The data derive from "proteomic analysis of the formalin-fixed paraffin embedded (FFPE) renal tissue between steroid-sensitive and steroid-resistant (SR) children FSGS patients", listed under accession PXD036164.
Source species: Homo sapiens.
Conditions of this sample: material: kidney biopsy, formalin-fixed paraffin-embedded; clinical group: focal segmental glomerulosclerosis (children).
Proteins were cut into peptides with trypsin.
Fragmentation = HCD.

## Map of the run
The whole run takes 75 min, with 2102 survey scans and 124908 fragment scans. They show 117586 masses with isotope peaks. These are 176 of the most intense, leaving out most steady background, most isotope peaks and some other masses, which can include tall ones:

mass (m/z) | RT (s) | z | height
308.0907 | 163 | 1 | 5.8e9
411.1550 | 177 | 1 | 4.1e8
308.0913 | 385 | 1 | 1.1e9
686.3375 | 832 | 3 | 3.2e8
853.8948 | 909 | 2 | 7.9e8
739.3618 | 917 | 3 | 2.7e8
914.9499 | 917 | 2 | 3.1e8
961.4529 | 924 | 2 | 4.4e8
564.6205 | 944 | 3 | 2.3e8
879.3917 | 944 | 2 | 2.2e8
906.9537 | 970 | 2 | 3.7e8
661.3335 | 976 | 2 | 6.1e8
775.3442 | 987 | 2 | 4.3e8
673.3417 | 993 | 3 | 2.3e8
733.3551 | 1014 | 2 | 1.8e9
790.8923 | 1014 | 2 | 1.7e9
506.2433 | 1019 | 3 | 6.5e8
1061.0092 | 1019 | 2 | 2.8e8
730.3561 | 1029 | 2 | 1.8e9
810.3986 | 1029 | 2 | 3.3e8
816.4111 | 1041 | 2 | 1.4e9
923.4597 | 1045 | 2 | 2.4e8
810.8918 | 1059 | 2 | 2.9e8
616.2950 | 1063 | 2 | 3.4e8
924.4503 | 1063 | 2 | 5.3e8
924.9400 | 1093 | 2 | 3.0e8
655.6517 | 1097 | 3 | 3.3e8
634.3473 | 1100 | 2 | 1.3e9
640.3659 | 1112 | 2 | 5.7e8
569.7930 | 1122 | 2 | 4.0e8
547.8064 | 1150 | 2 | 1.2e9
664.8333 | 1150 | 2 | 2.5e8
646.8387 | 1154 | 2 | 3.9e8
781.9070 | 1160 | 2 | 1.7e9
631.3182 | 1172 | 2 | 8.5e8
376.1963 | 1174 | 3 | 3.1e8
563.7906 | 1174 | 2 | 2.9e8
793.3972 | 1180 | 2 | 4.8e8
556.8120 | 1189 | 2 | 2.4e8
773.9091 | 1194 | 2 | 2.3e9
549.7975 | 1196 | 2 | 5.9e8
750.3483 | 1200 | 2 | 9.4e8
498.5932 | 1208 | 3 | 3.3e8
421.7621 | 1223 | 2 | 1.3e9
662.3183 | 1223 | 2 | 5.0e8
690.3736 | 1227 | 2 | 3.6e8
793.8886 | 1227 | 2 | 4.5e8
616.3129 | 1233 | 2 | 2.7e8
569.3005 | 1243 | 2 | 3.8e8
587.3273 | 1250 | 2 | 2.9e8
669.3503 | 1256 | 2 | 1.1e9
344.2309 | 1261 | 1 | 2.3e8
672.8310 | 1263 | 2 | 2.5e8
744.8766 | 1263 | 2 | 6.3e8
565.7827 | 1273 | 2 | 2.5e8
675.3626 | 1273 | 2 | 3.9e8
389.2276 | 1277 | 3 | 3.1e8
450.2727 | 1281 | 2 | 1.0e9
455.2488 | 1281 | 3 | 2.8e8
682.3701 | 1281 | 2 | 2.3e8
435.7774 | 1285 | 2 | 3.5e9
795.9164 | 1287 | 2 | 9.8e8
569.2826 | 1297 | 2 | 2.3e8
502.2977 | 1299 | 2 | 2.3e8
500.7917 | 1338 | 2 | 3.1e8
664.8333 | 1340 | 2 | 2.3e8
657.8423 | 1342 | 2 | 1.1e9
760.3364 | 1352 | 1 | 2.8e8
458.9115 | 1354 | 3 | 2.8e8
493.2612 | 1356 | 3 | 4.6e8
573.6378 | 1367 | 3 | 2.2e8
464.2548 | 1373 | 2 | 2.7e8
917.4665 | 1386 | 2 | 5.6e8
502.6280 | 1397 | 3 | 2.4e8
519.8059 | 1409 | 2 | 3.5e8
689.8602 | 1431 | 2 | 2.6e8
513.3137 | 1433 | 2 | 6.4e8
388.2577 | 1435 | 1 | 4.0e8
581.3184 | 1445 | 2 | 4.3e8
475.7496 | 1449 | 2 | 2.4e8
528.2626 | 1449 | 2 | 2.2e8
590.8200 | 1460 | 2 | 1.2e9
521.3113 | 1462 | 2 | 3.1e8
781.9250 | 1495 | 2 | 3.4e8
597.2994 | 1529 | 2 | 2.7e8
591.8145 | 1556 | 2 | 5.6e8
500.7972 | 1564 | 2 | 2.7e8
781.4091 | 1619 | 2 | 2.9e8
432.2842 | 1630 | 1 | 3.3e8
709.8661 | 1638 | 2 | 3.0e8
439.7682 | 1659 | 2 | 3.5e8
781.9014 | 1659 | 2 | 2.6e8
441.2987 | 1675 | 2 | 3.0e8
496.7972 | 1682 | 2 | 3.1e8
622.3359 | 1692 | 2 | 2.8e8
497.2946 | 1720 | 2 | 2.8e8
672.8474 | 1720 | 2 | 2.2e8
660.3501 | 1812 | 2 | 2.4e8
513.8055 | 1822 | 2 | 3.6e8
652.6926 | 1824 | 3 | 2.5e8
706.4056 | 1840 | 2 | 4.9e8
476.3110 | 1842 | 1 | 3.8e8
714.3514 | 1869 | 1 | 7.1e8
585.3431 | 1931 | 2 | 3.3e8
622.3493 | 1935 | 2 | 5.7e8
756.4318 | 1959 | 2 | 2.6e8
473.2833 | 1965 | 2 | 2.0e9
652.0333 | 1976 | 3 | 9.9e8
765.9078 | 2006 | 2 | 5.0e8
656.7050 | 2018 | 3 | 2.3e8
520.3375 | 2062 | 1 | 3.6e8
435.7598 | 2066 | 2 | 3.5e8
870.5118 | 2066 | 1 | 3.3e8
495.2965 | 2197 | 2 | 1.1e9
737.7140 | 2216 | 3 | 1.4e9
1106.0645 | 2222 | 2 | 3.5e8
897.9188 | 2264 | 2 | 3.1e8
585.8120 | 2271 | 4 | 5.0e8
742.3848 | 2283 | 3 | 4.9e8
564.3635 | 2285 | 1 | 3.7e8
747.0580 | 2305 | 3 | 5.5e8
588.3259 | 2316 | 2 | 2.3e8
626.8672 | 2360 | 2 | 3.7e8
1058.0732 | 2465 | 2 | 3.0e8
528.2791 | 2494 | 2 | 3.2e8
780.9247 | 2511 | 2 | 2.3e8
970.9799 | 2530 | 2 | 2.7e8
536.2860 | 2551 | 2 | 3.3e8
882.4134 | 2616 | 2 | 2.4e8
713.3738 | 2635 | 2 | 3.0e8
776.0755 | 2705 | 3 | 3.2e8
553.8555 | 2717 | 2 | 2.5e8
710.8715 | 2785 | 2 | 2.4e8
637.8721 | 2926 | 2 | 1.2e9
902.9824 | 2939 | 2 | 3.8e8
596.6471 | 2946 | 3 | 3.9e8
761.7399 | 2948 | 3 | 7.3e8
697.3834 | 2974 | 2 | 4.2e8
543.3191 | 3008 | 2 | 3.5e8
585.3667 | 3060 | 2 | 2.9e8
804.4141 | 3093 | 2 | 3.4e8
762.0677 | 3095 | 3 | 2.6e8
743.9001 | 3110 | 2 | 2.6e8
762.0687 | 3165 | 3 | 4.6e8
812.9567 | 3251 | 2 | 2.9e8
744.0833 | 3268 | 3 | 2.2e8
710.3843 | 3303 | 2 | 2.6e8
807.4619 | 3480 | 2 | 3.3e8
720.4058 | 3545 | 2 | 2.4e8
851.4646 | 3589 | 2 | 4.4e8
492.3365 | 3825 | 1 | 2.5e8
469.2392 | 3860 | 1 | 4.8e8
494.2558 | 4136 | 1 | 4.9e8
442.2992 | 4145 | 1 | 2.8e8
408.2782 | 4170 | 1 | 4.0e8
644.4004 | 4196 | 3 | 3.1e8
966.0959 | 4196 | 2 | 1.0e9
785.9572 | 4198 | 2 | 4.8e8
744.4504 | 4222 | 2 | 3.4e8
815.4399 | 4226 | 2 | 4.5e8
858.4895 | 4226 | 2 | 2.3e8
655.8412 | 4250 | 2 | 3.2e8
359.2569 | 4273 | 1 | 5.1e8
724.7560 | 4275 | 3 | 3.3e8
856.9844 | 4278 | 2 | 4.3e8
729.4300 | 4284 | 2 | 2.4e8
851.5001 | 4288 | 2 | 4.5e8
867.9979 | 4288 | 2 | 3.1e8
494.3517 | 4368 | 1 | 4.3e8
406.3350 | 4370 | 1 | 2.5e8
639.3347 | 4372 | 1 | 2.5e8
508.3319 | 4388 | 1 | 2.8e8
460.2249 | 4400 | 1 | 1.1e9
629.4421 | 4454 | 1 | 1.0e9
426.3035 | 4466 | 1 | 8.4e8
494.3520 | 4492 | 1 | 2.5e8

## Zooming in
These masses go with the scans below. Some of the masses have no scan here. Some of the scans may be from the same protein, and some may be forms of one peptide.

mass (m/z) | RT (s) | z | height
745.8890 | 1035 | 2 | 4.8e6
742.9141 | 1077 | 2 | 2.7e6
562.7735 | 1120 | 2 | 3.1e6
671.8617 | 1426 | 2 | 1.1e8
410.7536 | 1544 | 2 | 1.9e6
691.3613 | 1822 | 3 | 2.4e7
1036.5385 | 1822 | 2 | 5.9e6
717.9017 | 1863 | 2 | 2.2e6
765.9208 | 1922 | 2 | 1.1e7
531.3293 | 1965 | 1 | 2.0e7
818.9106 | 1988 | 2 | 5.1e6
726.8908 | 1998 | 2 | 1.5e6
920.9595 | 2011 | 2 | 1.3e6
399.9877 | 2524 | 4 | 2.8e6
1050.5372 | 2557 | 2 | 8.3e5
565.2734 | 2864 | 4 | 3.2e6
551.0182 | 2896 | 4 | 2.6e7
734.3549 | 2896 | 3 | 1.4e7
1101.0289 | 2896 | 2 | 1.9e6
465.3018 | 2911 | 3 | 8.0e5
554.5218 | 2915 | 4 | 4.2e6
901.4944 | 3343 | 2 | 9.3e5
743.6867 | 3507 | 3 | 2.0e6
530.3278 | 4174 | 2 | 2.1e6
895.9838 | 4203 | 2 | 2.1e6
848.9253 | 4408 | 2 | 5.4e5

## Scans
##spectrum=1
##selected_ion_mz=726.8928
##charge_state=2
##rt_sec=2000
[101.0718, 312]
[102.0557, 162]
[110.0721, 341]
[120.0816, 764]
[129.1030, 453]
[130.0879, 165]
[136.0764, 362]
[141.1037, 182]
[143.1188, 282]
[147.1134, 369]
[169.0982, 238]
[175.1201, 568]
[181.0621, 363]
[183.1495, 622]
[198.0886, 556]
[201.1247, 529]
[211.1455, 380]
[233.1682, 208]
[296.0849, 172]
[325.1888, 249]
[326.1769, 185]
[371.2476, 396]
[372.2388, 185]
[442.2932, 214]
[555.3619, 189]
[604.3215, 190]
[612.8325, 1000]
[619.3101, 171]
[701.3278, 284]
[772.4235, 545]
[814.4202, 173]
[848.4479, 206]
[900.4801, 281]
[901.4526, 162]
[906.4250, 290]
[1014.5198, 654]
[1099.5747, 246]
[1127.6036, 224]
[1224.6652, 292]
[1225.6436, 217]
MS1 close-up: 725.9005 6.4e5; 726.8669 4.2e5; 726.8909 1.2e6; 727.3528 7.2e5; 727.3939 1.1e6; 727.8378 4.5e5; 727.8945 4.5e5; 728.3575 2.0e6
Peak labels: [(175.12, "y1"), (371.25, "y3"), (555.36, "y5"), (772.42, "y7"), (900.48, "y8"), (1014.52, "y9"), (1127.60, "y10"), (1224.67, "y11"), (612.83, "y11^2"), (326.18, "b3"), (604.32, "y11-NH3^2"), (201.12, "a2"), (325.19, "int(PLN)"), (101.07, "imm(Q)")]
Top candidate: DIPLNQGC[Carbamidomethyl]LAPVR
Est. probability: 0.99
Next best: none

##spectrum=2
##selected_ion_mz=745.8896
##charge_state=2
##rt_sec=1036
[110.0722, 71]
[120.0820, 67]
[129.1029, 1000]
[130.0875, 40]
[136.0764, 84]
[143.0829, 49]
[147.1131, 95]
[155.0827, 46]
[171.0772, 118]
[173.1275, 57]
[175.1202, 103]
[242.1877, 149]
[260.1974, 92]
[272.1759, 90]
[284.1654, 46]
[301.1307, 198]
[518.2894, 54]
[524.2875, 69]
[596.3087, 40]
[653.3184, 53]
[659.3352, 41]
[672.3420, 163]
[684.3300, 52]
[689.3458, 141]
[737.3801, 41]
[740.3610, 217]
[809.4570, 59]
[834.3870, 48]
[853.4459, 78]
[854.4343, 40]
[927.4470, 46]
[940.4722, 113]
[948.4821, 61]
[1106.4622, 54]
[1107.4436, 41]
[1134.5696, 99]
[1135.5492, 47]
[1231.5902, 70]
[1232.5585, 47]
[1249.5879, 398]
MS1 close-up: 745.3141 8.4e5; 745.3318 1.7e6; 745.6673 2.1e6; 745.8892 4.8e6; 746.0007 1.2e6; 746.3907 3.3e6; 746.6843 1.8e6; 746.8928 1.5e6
Peak labels: [(147.11, "y1"), (260.20, "y2"), (518.29, "y4"), (948.48, "y8"), (1134.57, "y10"), (1249.59, "y11"), (689.35, "y12^2"), (242.19, "b2"), (1231.59, "b11"), (129.10, "y1-H2O"), (130.09, "y1-NH3"), (1232.56, "y11-NH3"), (737.38, "parent-NH3^2")]
Top candidate: LKDGEETTVEEIK
Est. probability: 0.99
Next best: none

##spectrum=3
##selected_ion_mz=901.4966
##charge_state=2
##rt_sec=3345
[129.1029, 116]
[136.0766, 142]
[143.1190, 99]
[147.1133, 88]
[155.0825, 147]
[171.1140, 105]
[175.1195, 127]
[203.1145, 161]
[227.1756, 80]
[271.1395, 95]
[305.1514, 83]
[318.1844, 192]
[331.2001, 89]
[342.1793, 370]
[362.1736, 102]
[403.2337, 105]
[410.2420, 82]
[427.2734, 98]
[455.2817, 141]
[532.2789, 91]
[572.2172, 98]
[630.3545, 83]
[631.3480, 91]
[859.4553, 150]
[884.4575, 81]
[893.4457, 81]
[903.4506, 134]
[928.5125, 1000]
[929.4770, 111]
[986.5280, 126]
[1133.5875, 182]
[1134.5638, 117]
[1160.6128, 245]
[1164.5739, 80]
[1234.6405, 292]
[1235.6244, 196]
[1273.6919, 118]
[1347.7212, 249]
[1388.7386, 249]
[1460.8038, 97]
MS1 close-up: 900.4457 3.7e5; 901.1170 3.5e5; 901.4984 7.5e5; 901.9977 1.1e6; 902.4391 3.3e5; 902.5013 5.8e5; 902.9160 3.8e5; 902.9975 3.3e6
Peak labels: [(147.11, "y1"), (331.20, "y3"), (630.35, "y6"), (986.53, "y9"), (1133.59, "y10"), (1234.64, "y11"), (1347.72, "y12"), (1460.80, "y13"), (342.18, "b4"), (129.10, "y1-H2O"), (271.14, "int(GGK[Formyl])")]
Top candidate: AGGK[Formyl]ILTFDQLALDSPK
Est. probability: 0.85
Next best: none

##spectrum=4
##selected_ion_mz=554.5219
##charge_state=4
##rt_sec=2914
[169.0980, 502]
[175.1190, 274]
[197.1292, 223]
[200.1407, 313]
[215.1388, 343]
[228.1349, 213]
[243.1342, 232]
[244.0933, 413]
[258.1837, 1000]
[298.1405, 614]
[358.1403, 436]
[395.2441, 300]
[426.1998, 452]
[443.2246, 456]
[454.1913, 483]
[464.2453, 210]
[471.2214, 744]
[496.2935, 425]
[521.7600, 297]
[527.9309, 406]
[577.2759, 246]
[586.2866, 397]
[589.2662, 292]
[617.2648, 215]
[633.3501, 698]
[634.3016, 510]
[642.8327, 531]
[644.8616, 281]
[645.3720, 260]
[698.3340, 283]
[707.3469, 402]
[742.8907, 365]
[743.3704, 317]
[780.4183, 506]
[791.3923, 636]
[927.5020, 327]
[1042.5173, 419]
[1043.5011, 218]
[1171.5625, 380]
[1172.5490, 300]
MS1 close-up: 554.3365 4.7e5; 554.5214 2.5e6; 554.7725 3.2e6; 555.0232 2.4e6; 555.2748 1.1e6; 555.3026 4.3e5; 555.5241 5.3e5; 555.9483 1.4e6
Peak labels: nothing assigned
Top candidate: unknown

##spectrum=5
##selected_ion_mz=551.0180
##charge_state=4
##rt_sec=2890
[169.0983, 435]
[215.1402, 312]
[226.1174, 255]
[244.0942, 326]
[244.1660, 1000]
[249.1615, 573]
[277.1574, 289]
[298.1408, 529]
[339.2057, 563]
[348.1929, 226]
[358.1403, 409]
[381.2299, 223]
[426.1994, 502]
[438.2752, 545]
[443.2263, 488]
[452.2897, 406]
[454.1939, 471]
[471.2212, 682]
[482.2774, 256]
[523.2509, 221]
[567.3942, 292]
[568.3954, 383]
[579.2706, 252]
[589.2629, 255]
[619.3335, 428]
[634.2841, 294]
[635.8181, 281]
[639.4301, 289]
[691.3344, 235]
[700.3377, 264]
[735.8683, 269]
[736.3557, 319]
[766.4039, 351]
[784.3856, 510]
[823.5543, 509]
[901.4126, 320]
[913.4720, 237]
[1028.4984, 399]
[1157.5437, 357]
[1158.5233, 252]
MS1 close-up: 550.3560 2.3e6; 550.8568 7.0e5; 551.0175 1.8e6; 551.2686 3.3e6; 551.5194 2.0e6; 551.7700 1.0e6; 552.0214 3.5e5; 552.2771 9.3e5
Peak labels: [(244.17, "y2"), (381.23, "y3"), (482.28, "y4"), (619.33, "y5"), (766.40, "y6"), (913.47, "y7"), (1028.50, "y8"), (1157.54, "y9"), (579.27, "y9^2"), (635.82, "y10^2"), (700.34, "y11^2"), (784.39, "y13^2"), (244.09, "b3"), (358.14, "b4"), (471.22, "b5"), (634.28, "b6"), (691.33, "y11-H2O^2"), (454.19, "b5-NH3"), (443.23, "a5"), (169.10, "int(PA)"), (249.16, "int(IY-CO)"), (277.16, "int(IY)"), (298.14, "int(PAE)")]
Top candidate: GGENIYPAELEDFFHTHPK
Est. probability: 0.99
Next best: none

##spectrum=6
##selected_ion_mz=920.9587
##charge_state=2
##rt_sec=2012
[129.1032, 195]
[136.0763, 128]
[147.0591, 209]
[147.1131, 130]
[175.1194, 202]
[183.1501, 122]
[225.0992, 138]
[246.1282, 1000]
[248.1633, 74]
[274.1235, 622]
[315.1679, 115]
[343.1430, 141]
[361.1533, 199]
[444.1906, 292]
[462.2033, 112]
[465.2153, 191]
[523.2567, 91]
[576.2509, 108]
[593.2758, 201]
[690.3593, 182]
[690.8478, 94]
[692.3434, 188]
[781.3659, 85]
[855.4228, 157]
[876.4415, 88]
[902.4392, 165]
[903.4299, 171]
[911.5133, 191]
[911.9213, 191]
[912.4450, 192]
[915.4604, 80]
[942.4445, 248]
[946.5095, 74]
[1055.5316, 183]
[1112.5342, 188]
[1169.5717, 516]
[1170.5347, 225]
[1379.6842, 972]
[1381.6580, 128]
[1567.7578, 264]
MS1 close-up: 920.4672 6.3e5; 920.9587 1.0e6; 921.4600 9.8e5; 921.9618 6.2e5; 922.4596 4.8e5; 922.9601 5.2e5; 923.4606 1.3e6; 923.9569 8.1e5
Peak labels: [(147.11, "y1"), (248.16, "y2"), (465.22, "y4"), (593.28, "y5"), (692.34, "y6"), (855.42, "y7"), (942.44, "y8"), (1055.53, "y9"), (1112.53, "y10"), (1169.57, "y11"), (1379.68, "y13"), (690.36, "y13^2"), (1567.76, "y15"), (274.12, "b2"), (361.15, "b3"), (462.20, "b4"), (129.10, "y1-H2O"), (576.25, "y5-NH3"), (343.14, "b3-H2O"), (444.19, "b4-H2O"), (147.06, "a1"), (246.13, "a2"), (912.45, "parent-NH3^2"), (315.17, "int(GGLS)"), (136.08, "imm(Y)")]
Top candidate: [Carbamyl]-MVSTPIGGLSYVQGC[Carbamidomethyl]TK
Est. probability: 0.80
Next best: none

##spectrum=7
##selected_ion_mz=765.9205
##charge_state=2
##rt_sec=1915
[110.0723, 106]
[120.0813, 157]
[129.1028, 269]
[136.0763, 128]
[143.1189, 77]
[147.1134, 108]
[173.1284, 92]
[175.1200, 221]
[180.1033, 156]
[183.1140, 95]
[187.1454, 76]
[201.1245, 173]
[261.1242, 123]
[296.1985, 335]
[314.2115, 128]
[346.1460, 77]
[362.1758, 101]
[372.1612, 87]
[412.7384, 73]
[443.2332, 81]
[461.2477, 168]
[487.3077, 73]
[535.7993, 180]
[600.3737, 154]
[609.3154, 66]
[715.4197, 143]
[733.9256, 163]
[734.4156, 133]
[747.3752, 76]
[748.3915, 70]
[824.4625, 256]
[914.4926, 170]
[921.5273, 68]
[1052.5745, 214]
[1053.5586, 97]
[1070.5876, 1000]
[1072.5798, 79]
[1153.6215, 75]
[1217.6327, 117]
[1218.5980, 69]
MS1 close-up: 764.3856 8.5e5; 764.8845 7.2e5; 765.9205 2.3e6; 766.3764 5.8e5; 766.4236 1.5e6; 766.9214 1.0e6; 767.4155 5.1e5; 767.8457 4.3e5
Peak labels: [(175.12, "y1"), (201.12, "b2"), (914.49, "b8"), (183.11, "b2-H2O"), (173.13, "a2")]
Top candidate: LSK[Formyl]M[Oxidation]LSLPEELAR
Est. probability: 0.35
Next best: none

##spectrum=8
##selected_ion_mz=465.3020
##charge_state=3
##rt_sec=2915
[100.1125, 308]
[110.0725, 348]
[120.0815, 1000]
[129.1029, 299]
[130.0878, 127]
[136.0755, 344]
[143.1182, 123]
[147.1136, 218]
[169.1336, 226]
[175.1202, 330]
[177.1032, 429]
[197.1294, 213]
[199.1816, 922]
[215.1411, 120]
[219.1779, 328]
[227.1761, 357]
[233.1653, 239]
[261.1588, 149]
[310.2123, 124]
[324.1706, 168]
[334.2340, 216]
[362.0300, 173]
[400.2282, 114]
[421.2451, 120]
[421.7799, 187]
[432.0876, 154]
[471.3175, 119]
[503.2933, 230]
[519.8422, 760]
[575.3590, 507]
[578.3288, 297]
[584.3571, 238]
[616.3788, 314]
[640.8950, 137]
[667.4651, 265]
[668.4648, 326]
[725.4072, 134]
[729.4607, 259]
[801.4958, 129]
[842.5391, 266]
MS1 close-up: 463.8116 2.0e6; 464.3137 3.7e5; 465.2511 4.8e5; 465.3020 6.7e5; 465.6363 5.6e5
Peak labels: [(175.12, "y1"), (503.29, "y4"), (616.38, "y5"), (729.46, "y6"), (842.54, "y7"), (421.78, "y7^2"), (471.32, "y8^2"), (519.84, "y9^2"), (584.36, "y10^2"), (640.90, "y11^2"), (227.18, "b2"), (575.36, "y10-H2O^2"), (199.18, "a2"), (169.13, "int(PV-CO)"), (197.13, "int(PV)"), (310.21, "int(PVL)")]
Top candidate: LLEPVLLLGK[Methyl]ER
Est. probability: 0.65
Next best: LLEPVLLLGKE[Methyl]R, probability 0.20

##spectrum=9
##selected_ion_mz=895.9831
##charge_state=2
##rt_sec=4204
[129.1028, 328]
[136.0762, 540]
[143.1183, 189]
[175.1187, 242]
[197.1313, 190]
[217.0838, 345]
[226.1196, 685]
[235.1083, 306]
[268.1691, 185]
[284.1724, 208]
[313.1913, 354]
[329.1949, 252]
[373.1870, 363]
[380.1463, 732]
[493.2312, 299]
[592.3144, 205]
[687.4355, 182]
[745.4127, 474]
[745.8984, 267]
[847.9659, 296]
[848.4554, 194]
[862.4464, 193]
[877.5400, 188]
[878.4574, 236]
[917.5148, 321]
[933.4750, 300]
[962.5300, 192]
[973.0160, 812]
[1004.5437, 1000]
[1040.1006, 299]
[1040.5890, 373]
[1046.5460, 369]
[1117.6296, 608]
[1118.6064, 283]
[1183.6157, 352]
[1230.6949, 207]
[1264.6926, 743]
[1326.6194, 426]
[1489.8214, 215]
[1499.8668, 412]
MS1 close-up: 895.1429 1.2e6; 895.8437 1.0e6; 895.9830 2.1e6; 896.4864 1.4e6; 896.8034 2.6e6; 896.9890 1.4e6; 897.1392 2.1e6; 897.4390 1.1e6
Peak labels: [(175.12, "y1"), (917.51, "y8"), (1004.54, "y9"), (1117.63, "y10"), (1264.69, "y11"), (1489.82, "y13"), (745.41, "y13^2"), (143.12, "a2"), (373.19, "int(PQF)")]
Top candidate: LGMPQFLSTEAQSLLR
Est. probability: 0.90
Next best: none

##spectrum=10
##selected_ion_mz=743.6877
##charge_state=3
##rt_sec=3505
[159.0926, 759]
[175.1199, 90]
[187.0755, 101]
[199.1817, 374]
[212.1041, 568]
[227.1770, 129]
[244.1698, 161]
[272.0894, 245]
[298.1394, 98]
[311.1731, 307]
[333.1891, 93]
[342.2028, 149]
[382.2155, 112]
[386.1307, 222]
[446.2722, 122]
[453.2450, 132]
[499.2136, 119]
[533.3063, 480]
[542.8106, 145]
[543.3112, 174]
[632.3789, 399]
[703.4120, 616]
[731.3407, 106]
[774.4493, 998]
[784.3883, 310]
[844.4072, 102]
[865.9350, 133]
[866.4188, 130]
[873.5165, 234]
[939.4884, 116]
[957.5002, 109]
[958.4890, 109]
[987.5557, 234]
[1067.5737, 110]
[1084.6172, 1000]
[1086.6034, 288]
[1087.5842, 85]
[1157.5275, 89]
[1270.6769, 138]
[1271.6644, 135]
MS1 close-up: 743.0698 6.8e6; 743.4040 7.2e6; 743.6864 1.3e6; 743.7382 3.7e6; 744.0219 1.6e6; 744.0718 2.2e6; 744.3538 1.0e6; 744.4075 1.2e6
Peak labels: [(244.17, "y2"), (1157.53, "y9"), (784.39, "y13^2"), (272.09, "b3"), (386.13, "b4"), (499.21, "b5")]
Top candidate: [Formyl]-GGENIYPAELEDFFHTHPK
Est. probability: 0.30
Next best: none

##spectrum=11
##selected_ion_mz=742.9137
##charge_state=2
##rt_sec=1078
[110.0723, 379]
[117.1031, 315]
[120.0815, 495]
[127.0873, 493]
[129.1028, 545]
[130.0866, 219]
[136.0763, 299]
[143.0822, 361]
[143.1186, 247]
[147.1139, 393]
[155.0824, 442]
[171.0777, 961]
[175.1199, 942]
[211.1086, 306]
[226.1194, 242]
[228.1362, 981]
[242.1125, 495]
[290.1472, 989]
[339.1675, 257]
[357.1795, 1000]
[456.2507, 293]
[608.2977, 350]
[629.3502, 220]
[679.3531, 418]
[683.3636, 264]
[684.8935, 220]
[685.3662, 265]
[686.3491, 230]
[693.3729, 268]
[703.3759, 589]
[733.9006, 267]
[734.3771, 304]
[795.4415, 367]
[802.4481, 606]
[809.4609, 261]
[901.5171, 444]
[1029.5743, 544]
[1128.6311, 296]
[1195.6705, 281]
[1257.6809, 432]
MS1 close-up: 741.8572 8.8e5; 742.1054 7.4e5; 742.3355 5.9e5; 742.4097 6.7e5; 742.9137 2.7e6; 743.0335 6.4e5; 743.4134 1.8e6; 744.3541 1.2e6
Peak labels: [(175.12, "y1"), (290.15, "y2"), (703.38, "y6"), (802.45, "y7"), (901.52, "y8"), (1029.57, "y9"), (1128.63, "y10"), (1257.68, "y11"), (629.35, "y11^2"), (693.37, "y12^2"), (228.14, "b2"), (357.18, "b3"), (456.25, "b4"), (683.36, "b6"), (1195.67, "b11"), (685.37, "y6-H2O"), (686.35, "y6-NH3"), (211.11, "b2-NH3"), (339.17, "b3-H2O"), (733.90, "parent-H2O^2")]
Top candidate: VQEVQVVGVK[Methyl]DDR
Est. probability: 0.65
Next best: VQEVQVVGVKD[Methyl]DR, probability 0.20

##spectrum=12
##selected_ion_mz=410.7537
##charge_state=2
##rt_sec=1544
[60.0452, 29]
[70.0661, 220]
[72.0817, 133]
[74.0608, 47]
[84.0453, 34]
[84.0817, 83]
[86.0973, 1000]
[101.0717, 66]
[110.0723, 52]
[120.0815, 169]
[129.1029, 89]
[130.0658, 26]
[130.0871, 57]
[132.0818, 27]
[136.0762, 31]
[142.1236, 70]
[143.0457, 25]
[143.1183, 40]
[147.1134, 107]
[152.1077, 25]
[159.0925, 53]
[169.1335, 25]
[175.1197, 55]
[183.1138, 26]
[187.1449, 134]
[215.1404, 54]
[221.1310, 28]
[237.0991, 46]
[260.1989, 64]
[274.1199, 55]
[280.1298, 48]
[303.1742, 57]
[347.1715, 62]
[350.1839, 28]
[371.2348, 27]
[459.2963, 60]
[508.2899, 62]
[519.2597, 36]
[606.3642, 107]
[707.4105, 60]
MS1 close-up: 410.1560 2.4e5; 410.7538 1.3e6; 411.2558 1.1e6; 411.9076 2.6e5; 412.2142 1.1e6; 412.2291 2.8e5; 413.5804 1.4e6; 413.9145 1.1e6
Peak labels: [(147.11, "y1"), (260.20, "y2"), (459.30, "y4"), (606.36, "y5"), (707.41, "y6"), (215.14, "b2"), (129.10, "y1-H2O"), (130.09, "y1-NH3"), (371.23, "y3-NH3"), (187.14, "a2"), (347.17, "int(FAQ)"), (74.06, "imm(T)"), (84.05, "imm(Q-NH3)"), (84.08, "imm(K-NH3)"), (86.10, "imm(L/I)"), (101.07, "imm(Q)"), (120.08, "imm(F)")]
Top candidate: LTFAQLK
Est. probability: 0.99
Next best: none

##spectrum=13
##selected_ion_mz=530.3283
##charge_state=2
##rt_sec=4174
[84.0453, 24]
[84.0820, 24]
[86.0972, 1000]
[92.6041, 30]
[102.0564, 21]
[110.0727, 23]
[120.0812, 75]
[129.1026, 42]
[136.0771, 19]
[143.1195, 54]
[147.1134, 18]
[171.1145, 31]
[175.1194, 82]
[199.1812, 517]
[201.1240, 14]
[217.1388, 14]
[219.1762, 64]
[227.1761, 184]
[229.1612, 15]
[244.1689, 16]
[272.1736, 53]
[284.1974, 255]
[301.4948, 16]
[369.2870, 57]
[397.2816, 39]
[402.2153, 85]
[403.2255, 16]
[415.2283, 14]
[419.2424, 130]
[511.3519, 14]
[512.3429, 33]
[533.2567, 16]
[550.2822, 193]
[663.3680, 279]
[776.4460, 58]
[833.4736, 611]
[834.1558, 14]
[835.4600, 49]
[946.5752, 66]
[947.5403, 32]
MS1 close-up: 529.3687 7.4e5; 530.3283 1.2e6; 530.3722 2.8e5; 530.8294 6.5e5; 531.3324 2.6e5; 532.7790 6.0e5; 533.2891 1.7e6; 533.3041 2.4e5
Peak labels: [(175.12, "y1"), (419.24, "y3"), (550.28, "y4"), (663.37, "y5"), (776.45, "y6"), (833.47, "y7"), (227.18, "b2"), (284.20, "b3"), (397.28, "b4"), (402.22, "y3-NH3"), (533.26, "y4-NH3"), (199.18, "a2"), (369.29, "a4"), (143.12, "int(LG-CO)"), (171.11, "int(LG)"), (86.10, "imm(L/I)"), (120.08, "imm(F)")]
Top candidate: LLGLLMPFR
Est. probability: 0.99
Next best: none

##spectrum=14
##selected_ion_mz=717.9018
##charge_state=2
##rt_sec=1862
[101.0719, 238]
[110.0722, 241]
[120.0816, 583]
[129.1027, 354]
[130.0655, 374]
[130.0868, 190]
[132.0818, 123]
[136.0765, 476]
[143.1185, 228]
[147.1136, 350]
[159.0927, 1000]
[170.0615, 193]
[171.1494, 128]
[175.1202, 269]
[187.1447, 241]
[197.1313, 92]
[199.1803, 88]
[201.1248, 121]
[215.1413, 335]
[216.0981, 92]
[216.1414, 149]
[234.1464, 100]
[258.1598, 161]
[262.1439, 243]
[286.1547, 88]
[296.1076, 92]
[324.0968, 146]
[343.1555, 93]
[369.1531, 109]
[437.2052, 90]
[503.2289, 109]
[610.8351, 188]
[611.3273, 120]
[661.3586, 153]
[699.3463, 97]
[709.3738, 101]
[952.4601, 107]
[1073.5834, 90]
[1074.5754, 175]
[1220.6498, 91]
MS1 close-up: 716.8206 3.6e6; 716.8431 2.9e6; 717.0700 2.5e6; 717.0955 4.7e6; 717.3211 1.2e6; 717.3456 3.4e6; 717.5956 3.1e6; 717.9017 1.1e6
Against scan 12, the neutral mass is about 614.30 Da heavier. Recurring here: that scan's b2 and y1. Moved by the same mass: scan 12's y4 to 1073.58 (y9 here), y5 to 1220.65 (y10 here).
Peak labels: [(147.11, "y1"), (262.14, "y2"), (1073.58, "y9"), (1220.65, "y10"), (610.84, "y10^2"), (661.36, "y11^2"), (215.14, "b2"), (1074.58, "b9"), (129.10, "y1-H2O"), (130.09, "y1-NH3"), (197.13, "b2-H2O"), (187.14, "a2"), (709.37, "parent-NH3^2"), (101.07, "imm(Q)"), (120.08, "imm(F)")]
Top candidate: LTFAQLK[Methyl]EEVDK
Est. probability: 0.50
Next best: LTFAQLKEE[Methyl]VDK, probability 0.15; LTFAQLKE[Methyl]EVDK, probability 0.15

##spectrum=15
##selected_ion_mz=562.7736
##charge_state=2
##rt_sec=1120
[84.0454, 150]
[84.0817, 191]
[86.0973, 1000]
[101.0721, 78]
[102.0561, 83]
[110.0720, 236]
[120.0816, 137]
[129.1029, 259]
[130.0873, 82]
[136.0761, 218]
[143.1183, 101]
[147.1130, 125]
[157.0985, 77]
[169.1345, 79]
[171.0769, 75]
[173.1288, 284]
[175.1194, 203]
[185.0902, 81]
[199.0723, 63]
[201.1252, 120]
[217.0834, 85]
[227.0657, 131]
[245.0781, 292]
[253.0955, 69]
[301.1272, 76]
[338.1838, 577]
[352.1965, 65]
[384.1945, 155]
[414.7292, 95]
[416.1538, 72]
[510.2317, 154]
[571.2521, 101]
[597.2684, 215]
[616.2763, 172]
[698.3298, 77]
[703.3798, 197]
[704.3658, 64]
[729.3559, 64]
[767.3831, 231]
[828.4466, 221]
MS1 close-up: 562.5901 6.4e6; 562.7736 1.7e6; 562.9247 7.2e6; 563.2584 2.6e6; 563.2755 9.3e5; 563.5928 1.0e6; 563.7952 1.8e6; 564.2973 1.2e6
Peak labels: [(147.11, "y1"), (571.25, "y4"), (767.38, "y6"), (384.19, "y6^2"), (245.08, "b2"), (129.10, "y1-H2O"), (130.09, "y1-NH3"), (703.38, "y6-CH4SO"), (352.20, "y6-CH4SO^2"), (227.07, "b2-H2O"), (102.06, "a1"), (217.08, "a2"), (84.05, "imm(E-H2O)"), (84.08, "imm(K-NH3)"), (86.10, "imm(L/I)"), (136.08, "imm(Y)")]
Top candidate: EDIPVNYM[Oxidation]K
Est. probability: 0.99
Next best: none
Likely interfering peptide: SLYHDISGDTSGDYR (3+), giving y1 175.12, b2 201.13, y2 338.18, y4 510.23, y5 597.27, b5 616.28, b6 729.36

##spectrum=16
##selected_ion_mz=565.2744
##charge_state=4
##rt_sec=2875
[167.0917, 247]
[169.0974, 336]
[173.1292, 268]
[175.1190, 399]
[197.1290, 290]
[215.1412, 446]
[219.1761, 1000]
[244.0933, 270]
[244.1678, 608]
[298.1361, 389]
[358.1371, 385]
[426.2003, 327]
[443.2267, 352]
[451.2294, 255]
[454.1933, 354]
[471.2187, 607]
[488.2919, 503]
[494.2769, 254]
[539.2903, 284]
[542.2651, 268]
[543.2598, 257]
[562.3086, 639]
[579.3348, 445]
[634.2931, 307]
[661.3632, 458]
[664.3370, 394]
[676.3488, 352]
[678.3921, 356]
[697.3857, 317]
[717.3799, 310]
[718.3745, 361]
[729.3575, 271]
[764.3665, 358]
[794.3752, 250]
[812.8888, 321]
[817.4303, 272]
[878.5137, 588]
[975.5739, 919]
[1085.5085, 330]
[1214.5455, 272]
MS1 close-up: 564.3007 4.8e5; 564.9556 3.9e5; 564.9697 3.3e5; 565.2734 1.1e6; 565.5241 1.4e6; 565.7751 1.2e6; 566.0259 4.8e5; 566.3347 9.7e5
Against scan 5, the neutral mass is about 57.03 Da heavier. The peaks in common include scan 5's b3, b4, b5, b6 and y2. Shifted by that mass, divided by the ion's charge: that scan's y4 to 539.29, y5 to 676.35, y8 to 1085.51, y9 to 1214.55, y10^2 to 664.34.
Peak labels: [(244.17, "y2"), (539.29, "y4"), (676.35, "y5"), (1085.51, "y8"), (543.26, "y8^2"), (1214.55, "y9"), (664.34, "y10^2"), (443.23, "y10^3"), (764.37, "y12^2"), (812.89, "y13^2"), (542.27, "y13^3"), (244.09, "b3"), (358.14, "b4"), (471.22, "b5"), (634.29, "b6"), (454.19, "b5-NH3")]
Top candidate: GGENIYPAELEDFFHTH[Carbamidomethyl]PK
Est. probability: 0.65
Next best: GGENIYPAELEDFFH[Carbamidomethyl]THPK, probability 0.05

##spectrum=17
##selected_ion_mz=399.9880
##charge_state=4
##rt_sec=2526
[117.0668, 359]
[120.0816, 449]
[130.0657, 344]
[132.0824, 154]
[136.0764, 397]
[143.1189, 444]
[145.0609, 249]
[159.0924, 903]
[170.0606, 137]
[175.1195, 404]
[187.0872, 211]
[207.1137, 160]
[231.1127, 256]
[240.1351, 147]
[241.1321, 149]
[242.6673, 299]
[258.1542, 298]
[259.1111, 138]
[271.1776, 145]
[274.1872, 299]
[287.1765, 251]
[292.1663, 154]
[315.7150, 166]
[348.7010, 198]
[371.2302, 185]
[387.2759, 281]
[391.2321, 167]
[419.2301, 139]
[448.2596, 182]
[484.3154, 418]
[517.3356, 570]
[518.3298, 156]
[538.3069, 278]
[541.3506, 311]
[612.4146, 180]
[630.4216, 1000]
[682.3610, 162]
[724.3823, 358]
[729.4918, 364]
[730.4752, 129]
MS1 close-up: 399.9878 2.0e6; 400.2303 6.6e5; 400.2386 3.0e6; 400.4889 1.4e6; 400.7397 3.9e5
Peak labels: [(517.34, "y4"), (371.23, "y3-H2O")]
Top candidate: LSSLVIQMAHKEIK
Est. probability: 0.60
Next best: none

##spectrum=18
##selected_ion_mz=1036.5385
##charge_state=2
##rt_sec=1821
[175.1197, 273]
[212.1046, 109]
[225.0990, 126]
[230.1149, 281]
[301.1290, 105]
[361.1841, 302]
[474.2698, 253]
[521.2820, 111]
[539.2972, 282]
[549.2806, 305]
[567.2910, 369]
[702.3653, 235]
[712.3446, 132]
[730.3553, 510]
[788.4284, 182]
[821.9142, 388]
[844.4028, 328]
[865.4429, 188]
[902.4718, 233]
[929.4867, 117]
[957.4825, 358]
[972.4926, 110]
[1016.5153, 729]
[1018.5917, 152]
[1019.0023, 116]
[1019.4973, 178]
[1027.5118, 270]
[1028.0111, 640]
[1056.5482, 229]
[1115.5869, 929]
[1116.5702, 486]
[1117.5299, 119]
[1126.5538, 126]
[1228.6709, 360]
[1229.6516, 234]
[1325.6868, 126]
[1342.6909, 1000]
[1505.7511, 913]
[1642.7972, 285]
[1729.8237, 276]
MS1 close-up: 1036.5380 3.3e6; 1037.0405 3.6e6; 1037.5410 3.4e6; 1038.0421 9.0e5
Peak labels: [(175.12, "y1"), (361.18, "y3"), (474.27, "y4"), (788.43, "y7"), (902.47, "y8"), (1016.52, "y9"), (1115.59, "y10"), (1228.67, "y11"), (821.91, "y14^2"), (865.44, "y15^2"), (972.49, "y17^2"), (230.11, "b3"), (567.29, "b6"), (730.36, "b7"), (844.40, "b8"), (957.48, "b9"), (1056.55, "b10"), (1325.69, "y12-NH3"), (212.10, "b3-H2O"), (549.28, "b6-H2O"), (712.34, "b7-H2O"), (539.30, "a6"), (929.49, "a9"), (1028.01, "parent-NH3^2"), (225.10, "int(SH)"), (301.13, "int(HY)")]
Top candidate: GATLSHYNIVNNSNILGER
Est. probability: 0.99
Next best: none

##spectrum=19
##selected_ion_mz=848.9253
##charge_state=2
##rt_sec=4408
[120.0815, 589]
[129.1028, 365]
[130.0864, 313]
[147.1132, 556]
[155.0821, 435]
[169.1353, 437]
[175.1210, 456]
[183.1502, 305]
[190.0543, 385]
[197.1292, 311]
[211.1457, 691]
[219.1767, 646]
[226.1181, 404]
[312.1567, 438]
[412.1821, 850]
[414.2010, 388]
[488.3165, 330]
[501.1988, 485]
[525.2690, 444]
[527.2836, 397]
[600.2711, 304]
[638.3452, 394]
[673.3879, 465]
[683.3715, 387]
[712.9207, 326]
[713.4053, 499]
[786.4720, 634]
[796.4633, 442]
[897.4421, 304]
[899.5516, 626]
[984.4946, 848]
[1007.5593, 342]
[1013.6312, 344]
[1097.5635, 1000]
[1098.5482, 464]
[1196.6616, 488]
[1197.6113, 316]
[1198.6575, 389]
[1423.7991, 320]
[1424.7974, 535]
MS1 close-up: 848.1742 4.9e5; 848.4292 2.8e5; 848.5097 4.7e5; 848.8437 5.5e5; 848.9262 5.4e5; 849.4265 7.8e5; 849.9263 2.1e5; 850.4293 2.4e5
Peak labels: [(175.12, "y1"), (488.32, "y4"), (897.44, "y7"), (984.49, "y8"), (1097.56, "y9"), (190.05, "b1"), (501.20, "b4"), (600.27, "b5"), (312.16, "int(DPV)")]
Top candidate: [Acetyl]-M[Oxidation]DPVVLSYMDSLLR
Est. probability: 0.99
Next best: none
Likely interfering peptide: GIEGVQVIPLIPGAGEIIIADNIIK (3+), giving y1 147.11, y6 673.39, b7 683.37, y7 786.47, y8 899.55

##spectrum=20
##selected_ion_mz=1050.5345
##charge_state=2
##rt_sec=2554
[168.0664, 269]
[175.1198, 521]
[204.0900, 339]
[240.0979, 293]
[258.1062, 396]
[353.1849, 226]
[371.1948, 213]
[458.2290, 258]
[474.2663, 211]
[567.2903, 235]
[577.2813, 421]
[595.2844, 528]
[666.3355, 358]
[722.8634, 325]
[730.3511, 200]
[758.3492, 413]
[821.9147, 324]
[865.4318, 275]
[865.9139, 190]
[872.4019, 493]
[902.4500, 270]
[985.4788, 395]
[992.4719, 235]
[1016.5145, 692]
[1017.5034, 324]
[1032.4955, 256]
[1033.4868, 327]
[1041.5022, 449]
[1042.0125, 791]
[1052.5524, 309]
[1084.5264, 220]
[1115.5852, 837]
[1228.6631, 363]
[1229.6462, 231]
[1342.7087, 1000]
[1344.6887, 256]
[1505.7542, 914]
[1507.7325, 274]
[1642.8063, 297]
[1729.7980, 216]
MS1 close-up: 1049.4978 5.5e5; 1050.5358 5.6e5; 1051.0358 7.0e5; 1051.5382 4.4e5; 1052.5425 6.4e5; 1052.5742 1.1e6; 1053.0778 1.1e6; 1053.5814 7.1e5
Compared with scan 18, the neutral mass is about 27.99 Da heavier. The peaks in common include scan 18's y1, y4, y9, y10, y11, y14^2 and y15^2. Moved by the same mass: scan 18's b3 to 258.11, b6 to 595.28, b7 to 758.35, b8 to 872.40, b9 to 985.48.
Peak labels: [(175.12, "y1"), (474.27, "y4"), (1016.51, "y9"), (1115.59, "y10"), (1228.66, "y11"), (1342.71, "y12"), (1505.75, "y13"), (1642.81, "y14"), (821.91, "y14^2"), (865.43, "y15^2"), (258.11, "b3"), (371.19, "b4"), (458.23, "b5"), (595.28, "b6"), (758.35, "b7"), (872.40, "b8"), (985.48, "b9"), (1084.53, "b10"), (240.10, "b3-H2O"), (353.18, "b4-H2O"), (577.28, "b6-H2O"), (567.29, "a6"), (730.35, "a7"), (1041.50, "parent-H2O^2"), (1042.01, "parent-NH3^2")]
Top candidate: [Formyl]-GATLSHYNIVNNSNILGER
Est. probability: 0.85
Next best: none

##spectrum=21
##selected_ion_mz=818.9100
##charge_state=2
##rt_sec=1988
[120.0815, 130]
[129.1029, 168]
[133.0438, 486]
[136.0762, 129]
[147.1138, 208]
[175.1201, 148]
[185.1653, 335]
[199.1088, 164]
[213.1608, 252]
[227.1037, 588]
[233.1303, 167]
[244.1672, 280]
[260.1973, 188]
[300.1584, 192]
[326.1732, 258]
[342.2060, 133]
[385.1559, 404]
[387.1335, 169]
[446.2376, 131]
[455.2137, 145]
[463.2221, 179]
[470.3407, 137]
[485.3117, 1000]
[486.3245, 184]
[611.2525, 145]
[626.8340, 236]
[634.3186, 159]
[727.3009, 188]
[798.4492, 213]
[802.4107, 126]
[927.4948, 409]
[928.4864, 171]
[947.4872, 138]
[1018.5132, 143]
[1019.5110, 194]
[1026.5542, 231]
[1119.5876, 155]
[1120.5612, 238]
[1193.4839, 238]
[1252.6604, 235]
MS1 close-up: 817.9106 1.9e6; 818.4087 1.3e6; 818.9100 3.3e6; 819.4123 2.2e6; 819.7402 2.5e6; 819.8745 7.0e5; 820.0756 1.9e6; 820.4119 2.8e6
Peak labels: [(147.11, "y1"), (260.20, "y2"), (485.31, "y5"), (798.45, "y8"), (927.49, "y9"), (1026.55, "y10"), (1252.66, "y12"), (626.83, "y12^2"), (385.16, "b3"), (611.25, "b5"), (129.10, "y1-H2O"), (326.17, "int(PEV)"), (387.13, "int(C[Carbamidomethyl]PE)"), (455.21, "int(PEVE)"), (133.04, "imm(C(cam))")]
Top candidate: [Gln->pyro-Glu]-QIC[Carbamidomethyl]PEVENAQPGALK
Est. probability: 0.99
Next best: none

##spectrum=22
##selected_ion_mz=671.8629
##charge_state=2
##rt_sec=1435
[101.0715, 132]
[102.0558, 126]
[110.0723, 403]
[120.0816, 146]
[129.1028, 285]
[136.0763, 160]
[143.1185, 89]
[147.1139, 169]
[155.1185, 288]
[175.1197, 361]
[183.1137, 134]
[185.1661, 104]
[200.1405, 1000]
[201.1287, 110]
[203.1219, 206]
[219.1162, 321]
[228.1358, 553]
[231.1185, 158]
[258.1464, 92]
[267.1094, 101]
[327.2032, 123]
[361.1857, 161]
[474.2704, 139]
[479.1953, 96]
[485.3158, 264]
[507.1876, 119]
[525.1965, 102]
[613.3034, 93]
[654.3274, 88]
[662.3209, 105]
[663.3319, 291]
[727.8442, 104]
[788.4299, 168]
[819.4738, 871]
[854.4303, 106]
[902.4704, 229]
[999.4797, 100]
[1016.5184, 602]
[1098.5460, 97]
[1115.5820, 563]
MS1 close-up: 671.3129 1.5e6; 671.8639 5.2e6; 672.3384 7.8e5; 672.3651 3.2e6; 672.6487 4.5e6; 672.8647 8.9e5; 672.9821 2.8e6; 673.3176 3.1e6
Relative to scan 18, the neutral mass is about 729.35 Da lighter. Shared peaks include that scan's y1, y3, y4, y7, y8, y9 and y10. Shifted by that mass: that scan's b9 to 228.14 (b2 here), b10 to 327.20 (b3 here).
Peak labels: [(175.12, "y1"), (361.19, "y3"), (474.27, "y4"), (788.43, "y7"), (902.47, "y8"), (1016.52, "y9"), (1115.58, "y10"), (228.14, "b2"), (327.20, "b3"), (999.48, "y9-NH3"), (1098.55, "y10-NH3"), (200.14, "a2"), (102.06, "imm(E)")]
Top candidate: NIVNNSNILGER
Est. probability: 0.99
Next best: none

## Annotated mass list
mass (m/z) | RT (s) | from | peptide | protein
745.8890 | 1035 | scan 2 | LKDGEETTVEEIK | ACSF2
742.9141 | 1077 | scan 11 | VQEVQVVGVK[Methyl]DDR (site uncertain) | ACSF2
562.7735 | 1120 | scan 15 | EDIPVNYM[Oxidation]K | HEXA
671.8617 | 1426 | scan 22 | NIVNNSNILGER | ACSF2
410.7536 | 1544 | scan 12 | LTFAQLK | ACSF2
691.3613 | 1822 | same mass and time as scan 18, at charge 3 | GATLSHYNIVNNSNILGER | ACSF2
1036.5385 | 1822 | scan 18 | GATLSHYNIVNNSNILGER | ACSF2
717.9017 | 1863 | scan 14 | LTFAQLK[Methyl]EEVDK (site uncertain) | ACSF2
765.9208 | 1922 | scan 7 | LSK[Formyl]M[Oxidation]LSLPEELAR (only a guess) | PDP1, if the peptide is right
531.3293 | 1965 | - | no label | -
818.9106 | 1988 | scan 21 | [Gln->pyro-Glu]-QIC[Carbamidomethyl]PEVENAQPGALK | ACSF2
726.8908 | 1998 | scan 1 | DIPLNQGC[Carbamidomethyl]LAPVR | OPLAH
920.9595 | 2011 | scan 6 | [Carbamyl]-MVSTPIGGLSYVQGC[Carbamidomethyl]TK (uncertain) | ACSF2, if the peptide is right
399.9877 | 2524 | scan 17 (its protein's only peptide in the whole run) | LSSLVIQMAHKEIK (uncertain) | AKAP4, if the peptide is right (rests on one peptide)
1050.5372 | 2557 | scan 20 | [Formyl]-GATLSHYNIVNNSNILGER | ACSF2
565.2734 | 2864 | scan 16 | GGENIYPAELEDFFHTH[Carbamidomethyl]PK (uncertain) | ACSF2, if the peptide is right
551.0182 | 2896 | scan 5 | GGENIYPAELEDFFHTHPK | ACSF2
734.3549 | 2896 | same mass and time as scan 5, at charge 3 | GGENIYPAELEDFFHTHPK | ACSF2
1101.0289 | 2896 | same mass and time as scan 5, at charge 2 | GGENIYPAELEDFFHTHPK | ACSF2
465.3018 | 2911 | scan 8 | LLEPVLLLGK[Methyl]ER (site uncertain) | RPS16
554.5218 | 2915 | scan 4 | no label | -
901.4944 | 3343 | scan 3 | AGGK[Formyl]ILTFDQLALDSPK | RPL18
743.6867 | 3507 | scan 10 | [Formyl]-GGENIYPAELEDFFHTHPK (only a guess) | ACSF2, if the peptide is right
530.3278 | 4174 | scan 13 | LLGLLMPFR | PDP1
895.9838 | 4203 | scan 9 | LGMPQFLSTEAQSLLR | RPS6KA1
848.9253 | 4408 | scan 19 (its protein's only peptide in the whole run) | [Acetyl]-M[Oxidation]DPVVLSYMDSLLR | SENP8 (rests on one peptide)

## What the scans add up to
- Scans 2, 5, 11, 12, 14, 18, 20, 21 and 22: 8 peptides of Medium-chain acyl-CoA ligase ACSF2, mitochondrial (ACSF2, Q96CM8). These scans cover residues 100-111, 192-206, 272-290, 516-547 and 558-570 of its 615 residues. Scans 6, 10 and 16 may belong here too.